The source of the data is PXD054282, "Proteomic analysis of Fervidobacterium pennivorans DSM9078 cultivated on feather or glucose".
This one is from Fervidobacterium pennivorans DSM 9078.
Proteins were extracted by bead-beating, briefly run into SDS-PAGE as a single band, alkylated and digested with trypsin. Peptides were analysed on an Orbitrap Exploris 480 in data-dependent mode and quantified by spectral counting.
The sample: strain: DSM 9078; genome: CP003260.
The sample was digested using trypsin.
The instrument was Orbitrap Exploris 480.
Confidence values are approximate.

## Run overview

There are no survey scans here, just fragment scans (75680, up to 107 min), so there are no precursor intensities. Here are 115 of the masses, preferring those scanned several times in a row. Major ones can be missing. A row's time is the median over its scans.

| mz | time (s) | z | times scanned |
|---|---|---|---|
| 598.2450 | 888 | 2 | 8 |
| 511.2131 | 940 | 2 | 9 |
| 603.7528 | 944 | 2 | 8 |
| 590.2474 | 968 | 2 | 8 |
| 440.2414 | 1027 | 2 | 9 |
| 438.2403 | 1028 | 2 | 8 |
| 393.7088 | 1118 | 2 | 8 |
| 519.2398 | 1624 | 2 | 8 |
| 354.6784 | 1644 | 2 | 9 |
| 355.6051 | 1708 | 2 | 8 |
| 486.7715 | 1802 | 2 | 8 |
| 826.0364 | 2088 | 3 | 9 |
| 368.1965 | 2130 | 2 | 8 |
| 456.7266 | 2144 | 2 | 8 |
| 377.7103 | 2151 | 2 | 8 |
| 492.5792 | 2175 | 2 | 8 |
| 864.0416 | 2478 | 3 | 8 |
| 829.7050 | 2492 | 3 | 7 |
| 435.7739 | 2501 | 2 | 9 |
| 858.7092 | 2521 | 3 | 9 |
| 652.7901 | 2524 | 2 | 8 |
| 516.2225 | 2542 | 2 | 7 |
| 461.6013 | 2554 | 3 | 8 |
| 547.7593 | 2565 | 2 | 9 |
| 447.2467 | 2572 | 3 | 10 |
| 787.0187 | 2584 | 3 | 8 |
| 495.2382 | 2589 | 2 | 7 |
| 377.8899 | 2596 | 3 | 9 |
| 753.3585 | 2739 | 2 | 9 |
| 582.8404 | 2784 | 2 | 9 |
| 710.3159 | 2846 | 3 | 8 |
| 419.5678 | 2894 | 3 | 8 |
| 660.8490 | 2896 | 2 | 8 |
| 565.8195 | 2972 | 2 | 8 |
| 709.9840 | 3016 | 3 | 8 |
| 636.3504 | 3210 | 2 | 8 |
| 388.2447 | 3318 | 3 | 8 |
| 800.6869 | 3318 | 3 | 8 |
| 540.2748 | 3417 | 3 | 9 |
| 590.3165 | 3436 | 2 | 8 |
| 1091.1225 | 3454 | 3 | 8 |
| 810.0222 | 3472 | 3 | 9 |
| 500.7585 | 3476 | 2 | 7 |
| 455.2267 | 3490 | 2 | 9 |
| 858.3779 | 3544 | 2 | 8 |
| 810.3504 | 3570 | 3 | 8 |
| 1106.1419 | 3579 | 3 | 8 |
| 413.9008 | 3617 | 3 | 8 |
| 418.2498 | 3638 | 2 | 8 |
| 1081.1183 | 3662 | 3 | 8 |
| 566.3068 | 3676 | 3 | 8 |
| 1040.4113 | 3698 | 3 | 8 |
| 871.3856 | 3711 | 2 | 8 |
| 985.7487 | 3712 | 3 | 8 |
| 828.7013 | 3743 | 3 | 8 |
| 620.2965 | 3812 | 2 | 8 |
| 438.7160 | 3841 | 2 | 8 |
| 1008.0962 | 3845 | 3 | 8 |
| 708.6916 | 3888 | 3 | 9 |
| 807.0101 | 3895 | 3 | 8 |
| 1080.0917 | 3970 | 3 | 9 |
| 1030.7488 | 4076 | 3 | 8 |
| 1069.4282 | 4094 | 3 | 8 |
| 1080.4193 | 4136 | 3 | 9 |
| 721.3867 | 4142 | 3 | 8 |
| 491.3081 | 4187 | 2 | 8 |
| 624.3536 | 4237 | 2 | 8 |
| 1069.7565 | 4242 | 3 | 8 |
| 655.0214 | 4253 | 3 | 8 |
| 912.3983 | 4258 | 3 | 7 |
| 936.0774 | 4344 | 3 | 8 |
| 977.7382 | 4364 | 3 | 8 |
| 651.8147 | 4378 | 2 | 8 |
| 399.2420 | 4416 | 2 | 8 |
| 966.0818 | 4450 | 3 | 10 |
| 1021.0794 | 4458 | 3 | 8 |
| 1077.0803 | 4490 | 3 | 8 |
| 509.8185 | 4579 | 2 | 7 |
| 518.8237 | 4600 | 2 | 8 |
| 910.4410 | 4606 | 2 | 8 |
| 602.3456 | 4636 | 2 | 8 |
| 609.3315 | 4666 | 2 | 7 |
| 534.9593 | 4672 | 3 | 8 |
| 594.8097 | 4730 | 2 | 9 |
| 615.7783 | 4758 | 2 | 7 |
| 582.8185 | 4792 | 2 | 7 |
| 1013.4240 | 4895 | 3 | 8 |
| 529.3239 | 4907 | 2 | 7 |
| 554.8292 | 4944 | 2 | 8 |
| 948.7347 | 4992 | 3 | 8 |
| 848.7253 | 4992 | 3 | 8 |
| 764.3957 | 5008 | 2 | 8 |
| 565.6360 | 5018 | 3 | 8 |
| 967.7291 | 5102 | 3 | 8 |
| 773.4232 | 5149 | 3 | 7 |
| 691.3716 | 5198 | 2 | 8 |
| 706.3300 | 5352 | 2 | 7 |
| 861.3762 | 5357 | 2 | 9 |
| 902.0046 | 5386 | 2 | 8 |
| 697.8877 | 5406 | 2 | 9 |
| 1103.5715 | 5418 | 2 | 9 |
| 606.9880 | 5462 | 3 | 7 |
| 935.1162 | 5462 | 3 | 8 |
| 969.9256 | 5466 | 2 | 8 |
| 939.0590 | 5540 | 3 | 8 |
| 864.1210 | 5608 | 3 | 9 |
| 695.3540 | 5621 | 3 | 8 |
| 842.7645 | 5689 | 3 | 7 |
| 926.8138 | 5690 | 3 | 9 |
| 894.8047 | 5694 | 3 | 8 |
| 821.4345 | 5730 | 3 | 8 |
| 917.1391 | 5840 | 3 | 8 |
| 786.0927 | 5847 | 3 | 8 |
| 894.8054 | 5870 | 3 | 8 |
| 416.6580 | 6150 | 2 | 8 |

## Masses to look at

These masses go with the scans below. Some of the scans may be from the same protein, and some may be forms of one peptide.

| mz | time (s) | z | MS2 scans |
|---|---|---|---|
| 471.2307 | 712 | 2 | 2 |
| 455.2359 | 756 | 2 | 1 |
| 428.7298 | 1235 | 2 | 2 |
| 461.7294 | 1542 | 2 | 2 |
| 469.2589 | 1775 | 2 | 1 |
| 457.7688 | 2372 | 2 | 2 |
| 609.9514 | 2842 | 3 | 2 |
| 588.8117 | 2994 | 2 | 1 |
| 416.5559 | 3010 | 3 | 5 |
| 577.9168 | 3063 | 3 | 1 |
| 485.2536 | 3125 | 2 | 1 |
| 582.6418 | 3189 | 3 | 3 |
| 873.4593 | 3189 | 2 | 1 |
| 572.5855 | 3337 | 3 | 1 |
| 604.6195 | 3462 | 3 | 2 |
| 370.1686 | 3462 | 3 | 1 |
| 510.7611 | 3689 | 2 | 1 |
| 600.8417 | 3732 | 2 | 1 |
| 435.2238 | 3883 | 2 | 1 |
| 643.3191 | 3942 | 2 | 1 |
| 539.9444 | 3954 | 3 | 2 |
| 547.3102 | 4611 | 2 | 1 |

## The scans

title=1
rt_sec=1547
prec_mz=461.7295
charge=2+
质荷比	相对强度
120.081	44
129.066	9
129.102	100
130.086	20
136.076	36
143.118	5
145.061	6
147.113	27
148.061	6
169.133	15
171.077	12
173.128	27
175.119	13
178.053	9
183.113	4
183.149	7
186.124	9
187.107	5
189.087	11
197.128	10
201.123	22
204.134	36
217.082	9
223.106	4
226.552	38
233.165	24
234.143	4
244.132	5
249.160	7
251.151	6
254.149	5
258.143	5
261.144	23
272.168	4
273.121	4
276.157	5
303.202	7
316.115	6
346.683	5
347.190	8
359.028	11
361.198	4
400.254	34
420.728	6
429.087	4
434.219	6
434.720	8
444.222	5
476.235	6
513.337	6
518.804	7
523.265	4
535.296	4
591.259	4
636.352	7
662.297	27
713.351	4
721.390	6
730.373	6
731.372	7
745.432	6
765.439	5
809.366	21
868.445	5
Assignments: y1 +K (147.113), y2 +E (276.157), y3 +A (347.190), y4 +E (476.235), y5 +D (591.259), y6 +A (662.297), y7 +F (809.366), y1-H2O (129.102), y1-NH3 (130.086), y2-H2O (258.143), a2 (233.165), internal ADE (316.115), immonium F (120.081)
Candidates, best first:
1) IFADEAEK (0.99)

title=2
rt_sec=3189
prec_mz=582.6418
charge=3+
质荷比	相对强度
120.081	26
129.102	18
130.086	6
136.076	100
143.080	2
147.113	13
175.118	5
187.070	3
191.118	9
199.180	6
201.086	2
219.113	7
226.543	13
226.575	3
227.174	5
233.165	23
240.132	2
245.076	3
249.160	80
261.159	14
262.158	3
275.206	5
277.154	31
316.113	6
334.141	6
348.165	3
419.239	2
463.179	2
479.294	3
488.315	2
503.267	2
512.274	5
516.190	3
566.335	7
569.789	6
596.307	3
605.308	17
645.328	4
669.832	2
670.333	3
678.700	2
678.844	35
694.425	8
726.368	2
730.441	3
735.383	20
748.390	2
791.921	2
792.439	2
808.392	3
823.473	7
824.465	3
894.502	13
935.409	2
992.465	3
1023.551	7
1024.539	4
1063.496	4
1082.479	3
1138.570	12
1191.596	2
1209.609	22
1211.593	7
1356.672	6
Assignments: y1 +K (147.113), y2 +K (275.206), y4 +GF (479.294), y5 +S (566.335), y6 +K (694.425), y7 +E (823.473), y8 +A (894.502), y9 +E (1023.551), y9^2 (512.274), y10 +D (1138.570), y10^2 (569.789), y11 +A (1209.609), y11^2 (605.308), y12 +F (1356.672), y12^2 (678.844), y13^2 +I (735.383), y14^2 +L (791.921), b2 +YL (277.154), y1-H2O (129.102), y1-NH3 (130.086), y9-H2O^2 (503.267), y11-H2O (1191.596), y11-H2O^2 (596.307), y12-H2O^2 (669.832), y12-NH3^2 (670.333), y13-H2O^2 (726.368), a2 (249.160), internal AD (187.070), internal FA-CO (191.118), internal LI-CO (199.180), internal EA (201.086), internal FA (219.113), internal LI (227.174), internal IF-CO (233.165), internal DE (245.076), internal IF (261.159), internal ADE (316.113), internal FAD (334.141), internal FADE (463.179), immonium F (120.081), immonium Y (136.076)
Candidates, best first:
1) YLIFADEAEKSGFKK (0.99)

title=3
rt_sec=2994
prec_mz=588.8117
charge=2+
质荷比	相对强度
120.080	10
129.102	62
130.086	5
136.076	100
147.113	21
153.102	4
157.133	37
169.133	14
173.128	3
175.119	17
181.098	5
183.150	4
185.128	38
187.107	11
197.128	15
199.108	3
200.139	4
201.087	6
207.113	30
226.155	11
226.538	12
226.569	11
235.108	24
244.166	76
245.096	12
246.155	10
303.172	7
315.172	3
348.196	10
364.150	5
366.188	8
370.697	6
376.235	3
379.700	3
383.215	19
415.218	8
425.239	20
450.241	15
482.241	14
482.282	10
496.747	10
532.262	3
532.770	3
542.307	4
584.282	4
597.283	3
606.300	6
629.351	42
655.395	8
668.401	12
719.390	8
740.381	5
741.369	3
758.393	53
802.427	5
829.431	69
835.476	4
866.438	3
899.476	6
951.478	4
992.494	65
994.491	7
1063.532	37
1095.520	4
Assignments: y1 +R (175.119), y2 +A (246.155), y3 +H (383.215), y4 +V (482.282), y5 +F (629.351), y6 +E (758.393), y6^2 (379.700), y7 +A (829.431), y7^2 (415.218), y8 +Y (992.494), y8^2 (496.747), y9 +A (1063.532), b2 +IA (185.128), b3 +Y (348.196), y3-NH3 (366.188), y6-H2O (740.381), y6-NH3 (741.369), y6-H2O^2 (370.697), a2 (157.133), internal AE (201.087), internal AY-CO (207.113), internal AY (235.108), internal YAE (364.150), immonium F (120.080), immonium Y (136.076)
Candidates, best first:
1) IAYAEFVHAR (0.99)

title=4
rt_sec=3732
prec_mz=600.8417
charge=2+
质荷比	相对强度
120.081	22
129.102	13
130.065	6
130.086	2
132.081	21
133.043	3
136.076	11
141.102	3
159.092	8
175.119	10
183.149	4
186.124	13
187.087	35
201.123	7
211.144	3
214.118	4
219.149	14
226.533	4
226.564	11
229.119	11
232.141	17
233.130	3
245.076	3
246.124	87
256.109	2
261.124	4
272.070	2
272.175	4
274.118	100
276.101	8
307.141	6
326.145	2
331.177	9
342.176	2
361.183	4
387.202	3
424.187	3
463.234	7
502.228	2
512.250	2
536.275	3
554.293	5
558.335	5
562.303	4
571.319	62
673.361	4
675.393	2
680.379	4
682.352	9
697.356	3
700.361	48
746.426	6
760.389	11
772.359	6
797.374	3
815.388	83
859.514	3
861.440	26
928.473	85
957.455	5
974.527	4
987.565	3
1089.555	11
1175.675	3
Assignments: y2 +C[Carbamidomethyl]K (307.141), y4 +GV (463.234), y5 +V (562.303), y6 +L (675.393), y7 +A (746.426), y8 +L (859.514), y9 +Q (987.565), b2 +NV (214.118), b3 +Q (342.176), y1-H2O (129.102), y1-NH3 (130.086), a2 (186.124), immonium C(cam) (133.043)
Candidates, best first:
1) NVQLALVGVC[Carbamidomethyl]K (0.90)
Probable second peptide in the scan: SWIDEPIEGR/2 at m/z 601.30, with y1 (175.119), y2 (232.141), b2 (274.118), y3 (361.183), b3 (387.202), b4 (502.228), y5 (571.319), y6 (700.361), y7 (815.388), y8 (928.473)

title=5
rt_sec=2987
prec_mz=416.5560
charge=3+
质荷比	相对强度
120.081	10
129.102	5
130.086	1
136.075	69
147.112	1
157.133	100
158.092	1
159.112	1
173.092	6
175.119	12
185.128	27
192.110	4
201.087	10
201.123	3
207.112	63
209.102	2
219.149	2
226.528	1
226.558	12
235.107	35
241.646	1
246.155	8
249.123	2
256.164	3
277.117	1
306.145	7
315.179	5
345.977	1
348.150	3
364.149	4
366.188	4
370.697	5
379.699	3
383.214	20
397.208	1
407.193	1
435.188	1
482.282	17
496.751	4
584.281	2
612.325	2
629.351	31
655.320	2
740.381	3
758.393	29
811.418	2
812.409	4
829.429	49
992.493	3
Relative to scan 3, this peptide measures about 71.04 Da heavier. Shared peaks include scan 3's y3, y4, y5, y6, y6^2, y7, y8 and y8^2. Moved by the same mass: scan 3's b2 to 256.164 (b3 here).
Assignments: y1 +R (175.119), y2 +A (246.155), y3 +H (383.214), y3^2 (192.110), y4 +V (482.282), y4^2 (241.646), y5 +F (629.351), y5^2 (315.179), y6 +E (758.393), y6^2 (379.699), y7 +A (829.429), y8 +Y (992.493), y8^2 (496.751), b2 +AI (185.128), b3 +A (256.164), y1-NH3 (158.092), y3-NH3 (366.188), y5-NH3 (612.325), y6-H2O (740.381), y6-H2O^2 (370.697), y7-H2O (811.418), y7-NH3 (812.409), a2 (157.133), internal AE-CO (173.092), internal AE (201.087), internal AY-CO (207.112), internal HA (209.102), internal AY (235.107), internal EF-CO (249.123), internal EF (277.117), internal AYA (306.145), internal YAE (364.149), internal AYAE (435.188), immonium F (120.081), immonium Y (136.075)
Candidates, best first:
1) AIAYAEFVHAR (0.99)

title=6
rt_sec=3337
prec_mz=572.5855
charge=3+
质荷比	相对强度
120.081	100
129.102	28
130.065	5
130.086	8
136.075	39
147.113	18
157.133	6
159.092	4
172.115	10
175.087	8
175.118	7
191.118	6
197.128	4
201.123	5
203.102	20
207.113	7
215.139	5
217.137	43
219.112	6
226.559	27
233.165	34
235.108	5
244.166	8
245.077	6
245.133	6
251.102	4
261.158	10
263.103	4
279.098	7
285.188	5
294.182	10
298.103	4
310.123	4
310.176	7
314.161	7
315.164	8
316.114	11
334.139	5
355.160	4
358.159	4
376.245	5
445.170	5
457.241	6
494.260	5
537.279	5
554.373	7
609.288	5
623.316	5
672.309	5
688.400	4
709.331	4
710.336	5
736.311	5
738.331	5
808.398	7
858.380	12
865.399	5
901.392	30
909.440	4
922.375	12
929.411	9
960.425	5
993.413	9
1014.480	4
Assignments: y1 +K (147.113), y6 (736.311), y8 +GE (922.375), y9 +A (993.413), b2 +FL (261.158), y1-H2O (129.102), y1-NH3 (130.086), y6-CH4SO (672.309), y8-CH4SO (858.380), y9-CH4SO (929.411), a2 (233.165), internal EDA-H2O (298.103), internal EDA (316.114), internal DAF (334.139), internal LED (358.159), immonium F (120.081)
Candidates, best first:
1) FLEDAFAGESM[Oxidation]AHM[Oxidation]K (0.90)

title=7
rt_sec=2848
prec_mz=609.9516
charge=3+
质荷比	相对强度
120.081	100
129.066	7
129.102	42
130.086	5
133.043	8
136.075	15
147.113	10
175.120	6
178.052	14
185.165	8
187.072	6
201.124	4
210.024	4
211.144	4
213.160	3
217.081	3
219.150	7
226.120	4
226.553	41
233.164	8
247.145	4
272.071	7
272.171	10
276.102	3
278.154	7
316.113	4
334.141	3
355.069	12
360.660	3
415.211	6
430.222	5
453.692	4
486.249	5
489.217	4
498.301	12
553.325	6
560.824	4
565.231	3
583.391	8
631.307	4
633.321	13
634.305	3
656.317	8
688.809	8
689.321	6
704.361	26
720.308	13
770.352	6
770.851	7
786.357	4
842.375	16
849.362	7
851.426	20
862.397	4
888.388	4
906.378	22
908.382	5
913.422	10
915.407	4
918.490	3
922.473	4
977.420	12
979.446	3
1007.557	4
Assignments: y1 +K (147.113), y2 +M (278.154), y3 +H (415.211), y4 +A (486.249), y6 +SM[Oxidation] (720.308), y6^2 (360.660), y7 +E (849.362), y8 +G (906.378), y8^2 (453.692), y9 +A (977.420), y9^2 (489.217), b5 (633.321), b6 +A (704.361), b7 +F (851.426), b8 +A (922.473), y1-H2O (129.102), y1-NH3 (130.086), y6-CH4SO (656.317), y8-H2O (888.388), y9-CH4SO (913.422), internal AG (129.066), internal DA (187.072), internal ES (217.081), internal EDA (316.113), internal DAF (334.141), immonium F (120.081)
Candidates, best first:
1) KFLEDAFAGESM[Oxidation]AHMK (0.99)

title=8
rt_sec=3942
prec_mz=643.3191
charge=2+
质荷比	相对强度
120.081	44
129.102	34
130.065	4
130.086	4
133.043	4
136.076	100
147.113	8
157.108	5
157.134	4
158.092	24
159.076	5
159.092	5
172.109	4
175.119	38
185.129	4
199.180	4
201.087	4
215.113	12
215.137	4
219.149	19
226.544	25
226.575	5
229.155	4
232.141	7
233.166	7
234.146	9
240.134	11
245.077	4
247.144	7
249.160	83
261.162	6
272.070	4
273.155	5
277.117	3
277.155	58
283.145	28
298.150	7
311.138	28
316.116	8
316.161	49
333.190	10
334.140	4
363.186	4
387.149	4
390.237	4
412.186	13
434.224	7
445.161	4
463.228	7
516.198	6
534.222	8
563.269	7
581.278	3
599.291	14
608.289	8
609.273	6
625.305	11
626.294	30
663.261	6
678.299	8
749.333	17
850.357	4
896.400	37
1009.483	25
Compared with scan 2, the neutral mass is about 460.28 Da lighter. Shared peaks include that scan's b2. Shifted by that mass: that scan's y6 to 234.146 (y2 here), y7 to 363.186 (y3 here), y8 to 434.224 (y4 here), y9 to 563.269 (y5 here), y10 to 678.299 (y6 here).
Assignments: y2 +KS (234.146), y3 +E (363.186), y4 +A (434.224), y5 +E (563.269), y6 +D (678.299), y7 +A (749.333), y8 +F (896.400), y9 +I (1009.483), b2 +YL (277.155), b3 +I (390.237), a2 (249.160), internal EA (201.087), internal IF-CO (233.166), internal DE (245.077), internal IF (261.162), internal ADE (316.116), internal FAD (334.140), internal ADEA (387.149), immonium F (120.081), immonium Y (136.076)
Candidates, best first:
1) YLIFADEAEKS (0.99)

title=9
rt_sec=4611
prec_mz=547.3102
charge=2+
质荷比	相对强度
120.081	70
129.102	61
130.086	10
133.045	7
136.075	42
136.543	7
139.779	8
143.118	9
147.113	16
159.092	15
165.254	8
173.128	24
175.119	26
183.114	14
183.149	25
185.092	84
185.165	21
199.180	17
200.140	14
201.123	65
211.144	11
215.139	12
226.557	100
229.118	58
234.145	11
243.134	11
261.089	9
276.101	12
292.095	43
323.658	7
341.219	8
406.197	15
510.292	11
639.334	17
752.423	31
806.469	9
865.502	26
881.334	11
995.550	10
Assignments: y1 +K (147.113), y2 +S (234.145), y4 +YL (510.292), y5 +E (639.334), y6 +L (752.423), y7 +I (865.502), b2 +VE (229.118), y1-H2O (129.102), y1-NH3 (130.086), a2 (201.123), internal LEY (406.197), immonium Y (136.075)
Candidates, best first:
1) VEILEYLSK (0.99)

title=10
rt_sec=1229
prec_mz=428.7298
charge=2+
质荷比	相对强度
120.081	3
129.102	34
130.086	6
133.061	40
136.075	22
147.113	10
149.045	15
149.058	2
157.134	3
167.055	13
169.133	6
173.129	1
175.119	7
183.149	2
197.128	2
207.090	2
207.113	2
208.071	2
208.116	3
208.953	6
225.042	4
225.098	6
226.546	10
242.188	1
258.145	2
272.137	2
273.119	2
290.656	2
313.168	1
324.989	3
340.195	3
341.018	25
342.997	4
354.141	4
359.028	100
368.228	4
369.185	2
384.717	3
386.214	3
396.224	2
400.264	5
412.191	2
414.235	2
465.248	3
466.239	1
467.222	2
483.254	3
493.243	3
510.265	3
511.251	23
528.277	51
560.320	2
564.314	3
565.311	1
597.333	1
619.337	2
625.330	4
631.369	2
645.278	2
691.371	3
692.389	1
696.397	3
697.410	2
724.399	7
Assignments: y1 +N (133.061), b2 +KL (242.188), b4 +GD (414.235), b5 +N (528.277), b6 +P (625.330), b6^2 (313.168), b7 +V (724.399), b4-H2O (396.224), b5-H2O (510.265), b5-NH3 (511.251), a6 (597.333)
Candidates, best first:
1) KLGDNPVN (0.95)

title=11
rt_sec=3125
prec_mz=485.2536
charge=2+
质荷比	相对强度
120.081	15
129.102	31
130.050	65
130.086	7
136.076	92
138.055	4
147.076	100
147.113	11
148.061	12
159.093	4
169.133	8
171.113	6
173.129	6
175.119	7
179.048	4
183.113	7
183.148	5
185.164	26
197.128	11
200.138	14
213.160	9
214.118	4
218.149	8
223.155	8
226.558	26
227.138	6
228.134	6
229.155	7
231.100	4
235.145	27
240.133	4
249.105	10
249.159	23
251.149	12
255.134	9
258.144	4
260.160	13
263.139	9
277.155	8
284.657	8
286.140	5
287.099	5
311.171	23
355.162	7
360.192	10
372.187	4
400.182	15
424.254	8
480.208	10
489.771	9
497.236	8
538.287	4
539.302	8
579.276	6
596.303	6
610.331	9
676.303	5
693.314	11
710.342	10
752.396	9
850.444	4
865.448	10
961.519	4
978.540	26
Assignments: y1 +Q (147.076), y2 +I (260.160), b2 +LG (171.113), b3 +D (286.140), b4 +N (400.182), b5 +P (497.236), b6 +V (596.303), b7 +N (710.342), y1-NH3 (130.050), b5-NH3 (480.208), b6-NH3 (579.276), b7-NH3 (693.314), a3 (258.144), a4 (372.187), internal GDN (287.099), internal NPV (311.171), internal PVNI (424.254)
Candidates, best first:
1) LGDNPVNIQ (0.99)

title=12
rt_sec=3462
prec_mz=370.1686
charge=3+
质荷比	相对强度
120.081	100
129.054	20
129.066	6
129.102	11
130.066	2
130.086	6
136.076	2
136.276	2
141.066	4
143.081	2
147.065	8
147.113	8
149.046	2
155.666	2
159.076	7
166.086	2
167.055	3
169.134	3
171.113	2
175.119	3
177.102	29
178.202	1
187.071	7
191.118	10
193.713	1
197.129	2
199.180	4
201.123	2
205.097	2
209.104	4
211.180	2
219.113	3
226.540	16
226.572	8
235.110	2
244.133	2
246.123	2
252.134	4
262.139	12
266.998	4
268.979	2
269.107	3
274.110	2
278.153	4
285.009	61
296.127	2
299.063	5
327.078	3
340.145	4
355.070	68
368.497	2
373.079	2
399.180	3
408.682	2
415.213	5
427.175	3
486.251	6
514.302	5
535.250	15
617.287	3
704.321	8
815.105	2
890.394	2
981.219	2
Against scan 7, this peptide measures about 719.35 Da lighter. Recurring here: that scan's y1, y2, y3 and y4.
Assignments: y1 +K (147.113), y2 +M (278.153), y3 +H (415.213), y4 +A (486.251), y5 +M (617.287), y6 +S (704.321), y8 +GE (890.394), b2 +FA (219.113), y1-H2O (129.102), y1-NH3 (130.086), a2 (191.118), internal MAH (340.145), internal SMAH (427.175), immonium F (120.081)
Candidates, best first:
1) FAGESMAHMK (0.98)

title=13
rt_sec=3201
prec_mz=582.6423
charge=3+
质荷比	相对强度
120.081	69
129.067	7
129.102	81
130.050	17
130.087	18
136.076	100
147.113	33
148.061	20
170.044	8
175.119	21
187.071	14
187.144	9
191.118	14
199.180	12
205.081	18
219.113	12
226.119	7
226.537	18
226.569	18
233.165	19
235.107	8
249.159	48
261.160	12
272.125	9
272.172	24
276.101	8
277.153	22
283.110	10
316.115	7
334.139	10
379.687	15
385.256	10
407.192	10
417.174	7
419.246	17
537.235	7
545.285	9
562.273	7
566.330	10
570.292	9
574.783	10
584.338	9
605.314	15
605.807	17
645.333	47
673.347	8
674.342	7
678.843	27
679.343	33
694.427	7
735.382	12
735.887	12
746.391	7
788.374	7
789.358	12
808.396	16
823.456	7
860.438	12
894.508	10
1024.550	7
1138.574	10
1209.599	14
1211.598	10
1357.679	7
The same precursor as scan 2 and at about the same time. Recurring here: scan 2's y6, y7, y8, y10, y11, y11^2, y12^2 and y13^2.
Assignments: y1 +K (147.113), y5 (566.330), y6 +K (694.427), y7 +E (823.456), y8 +A (894.508), y10 +DE (1138.574), y11 +A (1209.599), y11^2 (605.314), y12^2 +F (678.843), y13^2 +I (735.382), b2 +YL (277.153), y1-H2O (129.102), y1-NH3 (130.087), a2 (249.159), internal ADE (316.115), internal FAD (334.139), immonium F (120.081), immonium Y (136.076), y12^2+i (679.343), y13^2+i (735.887)
Candidates, best first:
1) YLIFADEAEKSGFKK (0.99)

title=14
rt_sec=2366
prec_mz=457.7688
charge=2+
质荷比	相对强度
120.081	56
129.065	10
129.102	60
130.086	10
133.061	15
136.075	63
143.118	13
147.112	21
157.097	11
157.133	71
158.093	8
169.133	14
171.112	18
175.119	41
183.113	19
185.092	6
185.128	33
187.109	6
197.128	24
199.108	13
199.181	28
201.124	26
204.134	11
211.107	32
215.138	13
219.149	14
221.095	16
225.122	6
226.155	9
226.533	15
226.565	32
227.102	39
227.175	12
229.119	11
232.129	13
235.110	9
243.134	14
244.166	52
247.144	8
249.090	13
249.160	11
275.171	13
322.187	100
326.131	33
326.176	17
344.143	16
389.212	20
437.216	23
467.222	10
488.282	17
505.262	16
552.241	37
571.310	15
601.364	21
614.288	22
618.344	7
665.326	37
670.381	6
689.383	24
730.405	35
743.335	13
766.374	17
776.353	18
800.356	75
Assignments: y1 +K (147.112), y2 +G (204.134), y3 +A (275.171), y4 +N (389.212), y5 +V (488.282), y6 +L (601.364), y7 +E (730.405), b2 +AL (185.128), y1-H2O (129.102), y1-NH3 (130.086), y2-NH3 (187.109), a2 (157.133)
Candidates, best first:
1) ALELVNAGK (0.99)
Probable second peptide in the scan: IGEFYER/2 at m/z 457.22, with b2 (171.112), y1 (175.119), y3 (467.222), y4 (614.288), y5 (743.335), y6 (800.356)

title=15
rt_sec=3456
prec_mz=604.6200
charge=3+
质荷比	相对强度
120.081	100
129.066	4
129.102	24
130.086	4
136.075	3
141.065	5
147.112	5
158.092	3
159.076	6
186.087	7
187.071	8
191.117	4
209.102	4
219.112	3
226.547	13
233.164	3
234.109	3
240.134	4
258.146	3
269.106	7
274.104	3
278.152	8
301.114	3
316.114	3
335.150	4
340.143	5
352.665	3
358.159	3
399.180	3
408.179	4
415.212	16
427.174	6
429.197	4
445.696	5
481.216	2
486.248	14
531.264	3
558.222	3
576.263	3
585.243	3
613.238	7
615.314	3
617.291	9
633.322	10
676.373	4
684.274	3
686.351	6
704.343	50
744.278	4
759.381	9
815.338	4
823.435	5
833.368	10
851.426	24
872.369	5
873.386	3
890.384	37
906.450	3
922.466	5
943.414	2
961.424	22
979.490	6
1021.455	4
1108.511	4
Against scan 7, the neutral mass is about 15.99 Da lighter. Shared peaks include that scan's b5, b7, b8, y1, y2, y3 and y4. Shifted by that mass, divided by the ion's charge: that scan's y6^2 to 352.665, y7 to 833.368, y8 to 890.384, y8^2 to 445.696, y9 to 961.424.
Assignments: y1 +K (147.112), y2 +M (278.152), y3 +H (415.212), y4 +A (486.248), y5 +M (617.291), y6^2 +S (352.665), y7 +E (833.368), y8 +G (890.384), y8^2 (445.696), y9 +A (961.424), y9^2 (481.216), b5 (633.322), b7 +AF (851.426), b8 +A (922.466), b9 +G (979.490), y1-H2O (129.102), y1-NH3 (130.086), y7-H2O^2 (408.179), y8-H2O (872.369), y9-H2O (943.414), b5-H2O (615.314), b6-H2O (686.351), a7 (823.435), internal AG (129.066), internal DA-CO (159.076), internal DA (187.071), internal AF-CO (191.117), internal AH (209.102), internal AF (219.112), internal HM (269.106), internal GES (274.104), internal EDA (316.114), internal MAH (340.143), internal LED (358.159), internal SMAH (427.174), internal LEDA (429.197), immonium F (120.081)
Candidates, best first:
1) KFLEDAFAGESMAHMK (0.99)

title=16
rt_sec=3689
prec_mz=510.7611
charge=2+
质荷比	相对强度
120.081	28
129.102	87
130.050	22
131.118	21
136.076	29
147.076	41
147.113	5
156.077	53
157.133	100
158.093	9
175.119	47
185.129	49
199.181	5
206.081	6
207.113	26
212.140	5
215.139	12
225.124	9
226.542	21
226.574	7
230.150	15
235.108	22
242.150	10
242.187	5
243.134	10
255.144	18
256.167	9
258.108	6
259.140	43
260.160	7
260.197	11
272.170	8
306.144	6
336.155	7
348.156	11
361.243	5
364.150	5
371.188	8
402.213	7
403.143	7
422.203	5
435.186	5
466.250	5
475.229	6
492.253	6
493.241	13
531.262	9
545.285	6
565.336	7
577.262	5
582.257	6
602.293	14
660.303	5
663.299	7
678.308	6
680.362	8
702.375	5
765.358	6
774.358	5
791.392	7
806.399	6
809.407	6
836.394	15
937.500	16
Compared with scan 5, the neutral mass is about 227.14 Da lighter. Shared peaks include scan 5's b2 and b3. Moved by the same mass: that scan's y3 to 156.077 (y1 here), y4 to 255.144 (y2 here), y5 to 402.213 (y3 here), y6 to 531.262 (y4 here), y7 to 602.293 (y5 here).
Assignments: y1 +H (156.077), y2 +V (255.144), y3 +F (402.213), y4 +E (531.262), y5 +A (602.293), y6 +Y (765.358), y7 +A (836.394), b2 +AI (185.129), b3 +A (256.167), a2 (157.133), internal AYA (306.144), internal AEF (348.156), internal YAE (364.150), internal AYAE (435.186), immonium F (120.081), immonium Y (136.076)
Candidates, best first:
1) AIAYAEFVH (0.99)

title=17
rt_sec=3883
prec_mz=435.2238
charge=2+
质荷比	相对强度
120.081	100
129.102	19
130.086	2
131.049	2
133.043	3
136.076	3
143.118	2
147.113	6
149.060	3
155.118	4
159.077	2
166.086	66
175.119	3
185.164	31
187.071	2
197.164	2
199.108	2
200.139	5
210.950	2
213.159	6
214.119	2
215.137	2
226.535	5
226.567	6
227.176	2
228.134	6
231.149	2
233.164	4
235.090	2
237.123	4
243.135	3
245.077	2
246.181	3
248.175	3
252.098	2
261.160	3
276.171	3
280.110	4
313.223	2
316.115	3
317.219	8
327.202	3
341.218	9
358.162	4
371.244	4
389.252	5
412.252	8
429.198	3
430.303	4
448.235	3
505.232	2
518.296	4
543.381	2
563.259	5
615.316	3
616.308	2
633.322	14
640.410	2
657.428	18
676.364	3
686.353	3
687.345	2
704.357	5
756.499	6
Assignments: y1 +F (166.086), y2 +A (237.123), b2 +KF (276.171), b3 +L (389.252), b4 +E (518.296), b5 +D (633.322), b6 +A (704.357), b3-H2O (371.244), b5-H2O (615.316), b6-H2O (686.353), a2 (248.175), a6 (676.364), internal DA-CO (159.077), internal DA (187.071), internal LE-CO (215.137), internal FL-CO (233.164), internal LE (243.135), internal ED (245.077), internal FL (261.160), internal EDA (316.115), internal LED (358.162), internal LEDA (429.198), immonium F (120.081)
Candidates, best first:
1) KFLEDAF (0.95)

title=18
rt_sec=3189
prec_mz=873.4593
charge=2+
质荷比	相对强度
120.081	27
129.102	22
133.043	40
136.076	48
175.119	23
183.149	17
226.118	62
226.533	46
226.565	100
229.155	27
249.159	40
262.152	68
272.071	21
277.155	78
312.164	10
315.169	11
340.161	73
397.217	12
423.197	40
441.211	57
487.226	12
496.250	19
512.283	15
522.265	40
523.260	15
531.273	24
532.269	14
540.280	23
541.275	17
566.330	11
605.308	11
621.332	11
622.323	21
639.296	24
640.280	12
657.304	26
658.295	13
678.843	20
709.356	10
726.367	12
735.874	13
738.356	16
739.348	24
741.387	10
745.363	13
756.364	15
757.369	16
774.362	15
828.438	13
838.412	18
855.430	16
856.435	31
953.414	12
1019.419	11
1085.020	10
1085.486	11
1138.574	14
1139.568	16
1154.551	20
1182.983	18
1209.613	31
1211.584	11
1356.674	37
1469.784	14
Same neutral mass as scan 2, at another charge and at about the same time. Recurring here: scan 2's b2, y5, y9^2, y10, y11, y11^2, y12 and y12^2.
Assignments: y5 (566.330), y9^2 (512.283), y10 +D (1138.574), y11 +A (1209.613), y11^2 (605.308), y12 +F (1356.674), y12^2 (678.843), b2 +YL (277.155), y1-H2O (129.102), a2 (249.159), immonium F (120.081), immonium Y (136.076), y10+i (1139.568)
Candidates, best first:
1) YLIFADEAEKSGFKK (0.90)

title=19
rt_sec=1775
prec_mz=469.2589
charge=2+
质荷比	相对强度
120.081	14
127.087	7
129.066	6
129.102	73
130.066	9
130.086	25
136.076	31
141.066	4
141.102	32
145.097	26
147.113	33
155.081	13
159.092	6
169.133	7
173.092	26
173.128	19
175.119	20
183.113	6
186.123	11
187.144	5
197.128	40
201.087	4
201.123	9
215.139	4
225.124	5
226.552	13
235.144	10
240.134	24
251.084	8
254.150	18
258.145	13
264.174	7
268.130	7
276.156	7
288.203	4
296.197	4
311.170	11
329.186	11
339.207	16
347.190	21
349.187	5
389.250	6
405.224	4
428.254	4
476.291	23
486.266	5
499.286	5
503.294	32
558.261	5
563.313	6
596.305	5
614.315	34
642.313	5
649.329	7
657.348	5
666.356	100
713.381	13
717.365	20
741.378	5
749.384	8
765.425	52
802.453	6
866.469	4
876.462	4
Assignments: y1 +R (175.119), y2 +L (288.203), y3 +T (389.250), y4 +N (503.294), y5 +Y (666.356), y6 +V (765.425), y7 +T (866.469), b2 +AT (173.092), y4-NH3 (486.266), y5-NH3 (649.329), b2-H2O (155.081), b3-H2O (254.150), a2 (145.097), immonium Y (136.076)
Candidates, best first:
1) ATVYNTLR (0.99)

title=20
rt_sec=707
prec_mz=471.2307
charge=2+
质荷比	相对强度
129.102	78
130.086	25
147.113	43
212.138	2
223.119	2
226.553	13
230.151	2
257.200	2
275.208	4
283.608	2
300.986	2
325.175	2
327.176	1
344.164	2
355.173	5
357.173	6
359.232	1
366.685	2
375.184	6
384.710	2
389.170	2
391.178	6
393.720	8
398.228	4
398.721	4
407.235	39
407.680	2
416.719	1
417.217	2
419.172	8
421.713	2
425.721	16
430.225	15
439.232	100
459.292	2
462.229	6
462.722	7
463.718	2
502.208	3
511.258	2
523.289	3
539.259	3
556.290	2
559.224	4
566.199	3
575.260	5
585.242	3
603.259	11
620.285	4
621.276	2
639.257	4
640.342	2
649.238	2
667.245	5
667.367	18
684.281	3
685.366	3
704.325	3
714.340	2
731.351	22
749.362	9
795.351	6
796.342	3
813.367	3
Assignments: y1 +K (147.113), y2 +K (275.208), y4 +M[Oxidation]T (523.289), b3 +M[Oxidation]RD (419.172), b4 +M[Oxidation] (566.199), b4^2 (283.608), b5 +T (667.245), b6 +K (795.351), y1-H2O (129.102), y1-NH3 (130.086), y2-H2O (257.200), y3-NH3 (359.232), y4-CH4SO (459.292), b3-CH4SO (355.173), b4-CH4SO (502.208), b5-CH4SO (603.259), b5-H2O (649.238), b6-CH4SO (731.351), b6-H2O^2 (389.170), a3 (391.178), a5 (639.257), precursor-CH4SO^2 (439.232), precursor-H2O^2 (462.229), precursor-NH3^2 (462.722)
Candidates, best first:
1) M[Oxidation]RDM[Oxidation]TKK (0.90)

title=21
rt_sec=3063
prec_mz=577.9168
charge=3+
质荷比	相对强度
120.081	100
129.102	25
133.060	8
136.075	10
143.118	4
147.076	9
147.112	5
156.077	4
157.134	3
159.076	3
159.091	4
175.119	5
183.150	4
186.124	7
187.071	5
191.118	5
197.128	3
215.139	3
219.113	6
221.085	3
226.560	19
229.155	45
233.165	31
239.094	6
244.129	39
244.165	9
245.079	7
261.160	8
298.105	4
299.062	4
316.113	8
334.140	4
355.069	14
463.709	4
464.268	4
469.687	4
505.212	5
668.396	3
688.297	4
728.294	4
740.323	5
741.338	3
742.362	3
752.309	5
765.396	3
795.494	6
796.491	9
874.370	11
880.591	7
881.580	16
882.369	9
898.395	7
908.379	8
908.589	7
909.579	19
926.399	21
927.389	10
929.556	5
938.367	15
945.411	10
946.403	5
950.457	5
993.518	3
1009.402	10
Assignments: y1 +K (147.112), y6 (752.309), y8 +GE (938.367), y8^2 (469.687), y9 +A (1009.402), y9^2 (505.212), b2 +FL (261.160), y1-H2O (129.102), y8-CH4SO (874.370), y9-CH4SO (945.411), a2 (233.165), internal EDA-H2O (298.105), internal EDA (316.113), internal DAF (334.140), immonium F (120.081)
Candidates, best first:
1) FLEDAFAGESM[Dioxidation]AHM[Oxidation]K (0.40)

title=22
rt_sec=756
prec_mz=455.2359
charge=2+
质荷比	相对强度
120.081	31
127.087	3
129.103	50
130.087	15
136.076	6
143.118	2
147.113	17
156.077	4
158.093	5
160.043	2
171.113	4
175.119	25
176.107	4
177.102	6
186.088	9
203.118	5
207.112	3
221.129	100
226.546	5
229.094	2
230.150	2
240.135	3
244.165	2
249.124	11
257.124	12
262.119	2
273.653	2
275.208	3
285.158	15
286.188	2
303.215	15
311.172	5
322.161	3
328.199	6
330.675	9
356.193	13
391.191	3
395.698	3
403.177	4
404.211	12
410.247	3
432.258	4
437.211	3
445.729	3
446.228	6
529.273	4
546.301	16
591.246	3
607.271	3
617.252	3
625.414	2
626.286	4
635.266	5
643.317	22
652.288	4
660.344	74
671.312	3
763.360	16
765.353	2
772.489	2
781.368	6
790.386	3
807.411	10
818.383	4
Compared with scan 20, the neutral mass is about 31.99 Da lighter. Recurring here: scan 20's y1 and y2. Shifted by that mass: scan 20's b5 to 635.266, b6 to 763.360.
Assignments: y1 +K (147.113), y2 +K (275.208), b3 +MRD (403.177), b5 +MT (635.266), b6 +K (763.360), y1-H2O (129.103), y1-NH3 (130.087), b5-H2O (617.252), a5 (607.271), precursor-H2O^2 (446.228)
Candidates, best first:
1) MRDMTKK (0.60)

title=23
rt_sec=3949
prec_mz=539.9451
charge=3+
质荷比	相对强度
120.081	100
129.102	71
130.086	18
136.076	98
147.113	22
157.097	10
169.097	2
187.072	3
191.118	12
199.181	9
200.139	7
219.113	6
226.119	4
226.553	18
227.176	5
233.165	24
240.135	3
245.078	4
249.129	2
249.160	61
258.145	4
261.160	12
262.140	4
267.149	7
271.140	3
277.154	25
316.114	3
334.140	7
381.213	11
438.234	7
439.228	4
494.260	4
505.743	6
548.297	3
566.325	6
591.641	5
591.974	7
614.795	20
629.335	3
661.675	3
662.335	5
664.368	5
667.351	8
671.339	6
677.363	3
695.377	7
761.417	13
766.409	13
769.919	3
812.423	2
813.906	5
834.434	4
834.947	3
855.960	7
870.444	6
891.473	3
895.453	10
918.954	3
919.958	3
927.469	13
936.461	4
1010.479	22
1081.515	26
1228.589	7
Compared with scan 2, this peptide measures about 128.09 Da lighter. Recurring here: that scan's b2 and y1. Shifted by that mass: that scan's y5 to 438.234 (y4 here), y6 to 566.325 (y5 here), y7 to 695.377 (y6 here), y8 to 766.409 (y7 here), y9 to 895.453 (y8 here).
Assignments: y1 +K (147.113), y4 +SGF (438.234), y5 +K (566.325), y6 +E (695.377), y7 +A (766.409), y8 +E (895.453), y9 +D (1010.479), y9^2 (505.743), y10 +A (1081.515), y11 +F (1228.589), y11^2 (614.795), y12^2 +I (671.339), b2 +YL (277.154), y1-H2O (129.102), y1-NH3 (130.086), y6-H2O (677.363), y8-H2O^2 (439.228), y12-H2O^2 (662.335), a2 (249.160), internal AD (187.072), internal FA-CO (191.118), internal LI-CO (199.181), internal FA (219.113), internal LI (227.176), internal IF-CO (233.165), internal EK-H2O (240.135), internal DE (245.078), internal EK (258.145), internal IF (261.160), internal ADE (316.114), internal FAD (334.140), immonium F (120.081), immonium Y (136.076)
Candidates, best first:
1) YLIFADEAEKSGFK (0.99)

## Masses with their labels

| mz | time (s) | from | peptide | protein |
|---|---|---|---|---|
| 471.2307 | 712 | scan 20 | M[Oxidation]RDM[Oxidation]TKK | Rubrerythrin (H9UAW5) |
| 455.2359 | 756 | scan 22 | MRDMTKK (uncertain) | Rubrerythrin (H9UAW5), if the peptide is right |
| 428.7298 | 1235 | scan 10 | KLGDNPVN | Rubrerythrin (H9UAW5) |
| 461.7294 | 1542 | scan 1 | IFADEAEK | Rubrerythrin (H9UAW5) |
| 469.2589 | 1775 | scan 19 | ATVYNTLR | Fe2+/Zn2+ uptake regulation protein (H9UAW3) |
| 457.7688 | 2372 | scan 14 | ALELVNAGK | Rubrerythrin (H9UAW5) |
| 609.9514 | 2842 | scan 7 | KFLEDAFAGESM[Oxidation]AHMK | Rubrerythrin (H9UAW5) |
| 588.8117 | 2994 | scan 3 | IAYAEFVHAR | Rubrerythrin (H9UAW5) |
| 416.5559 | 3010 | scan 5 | AIAYAEFVHAR | Rubrerythrin (H9UAW5) |
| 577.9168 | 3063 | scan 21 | FLEDAFAGESM[Dioxidation]AHM[Oxidation]K (only a guess) | Rubrerythrin (H9UAW5), if the peptide is right |
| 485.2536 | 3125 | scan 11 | LGDNPVNIQ | Rubrerythrin (H9UAW5) |
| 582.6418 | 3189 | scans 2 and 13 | YLIFADEAEKSGFKK | Rubrerythrin (H9UAW5) |
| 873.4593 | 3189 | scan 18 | YLIFADEAEKSGFKK | Rubrerythrin (H9UAW5) |
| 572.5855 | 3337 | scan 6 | FLEDAFAGESM[Oxidation]AHM[Oxidation]K | Rubrerythrin (H9UAW5) |
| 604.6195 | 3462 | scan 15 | KFLEDAFAGESMAHMK | Rubrerythrin (H9UAW5) |
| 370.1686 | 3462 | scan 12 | FAGESMAHMK | Rubrerythrin (H9UAW5) |
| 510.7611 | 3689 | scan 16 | AIAYAEFVH | Rubrerythrin (H9UAW5) |
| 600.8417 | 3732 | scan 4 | NVQLALVGVC[Carbamidomethyl]K | Fe2+/Zn2+ uptake regulation protein (H9UAW3) |
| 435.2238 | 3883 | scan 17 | KFLEDAF | Rubrerythrin (H9UAW5) |
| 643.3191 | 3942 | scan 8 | YLIFADEAEKS | Rubrerythrin (H9UAW5) |
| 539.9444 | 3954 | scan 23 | YLIFADEAEKSGFK | Rubrerythrin (H9UAW5) |
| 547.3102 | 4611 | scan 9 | VEILEYLSK | Fe2+/Zn2+ uptake regulation protein (H9UAW3) |

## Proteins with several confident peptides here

- Scans 1, 2, 3, 5, 6, 7, 8, 10, 11, 12, 13, 14, 15, 16, 17, 18, 20 and 23: 15 peptides of Rubrerythrin (Ferpe_0520, H9UAW5). These scans cover residues 1-37, 44-54, 62-71 and 121-129 of its 167 residues. Scans 21 and 22 may belong here too.
- Scans 4, 9 and 19: 3 peptides of Fe2+/Zn2+ uptake regulation protein (Ferpe_0518, H9UAW3). These scans cover residues 29-37, 63-70 and 129-139 of its 144 residues.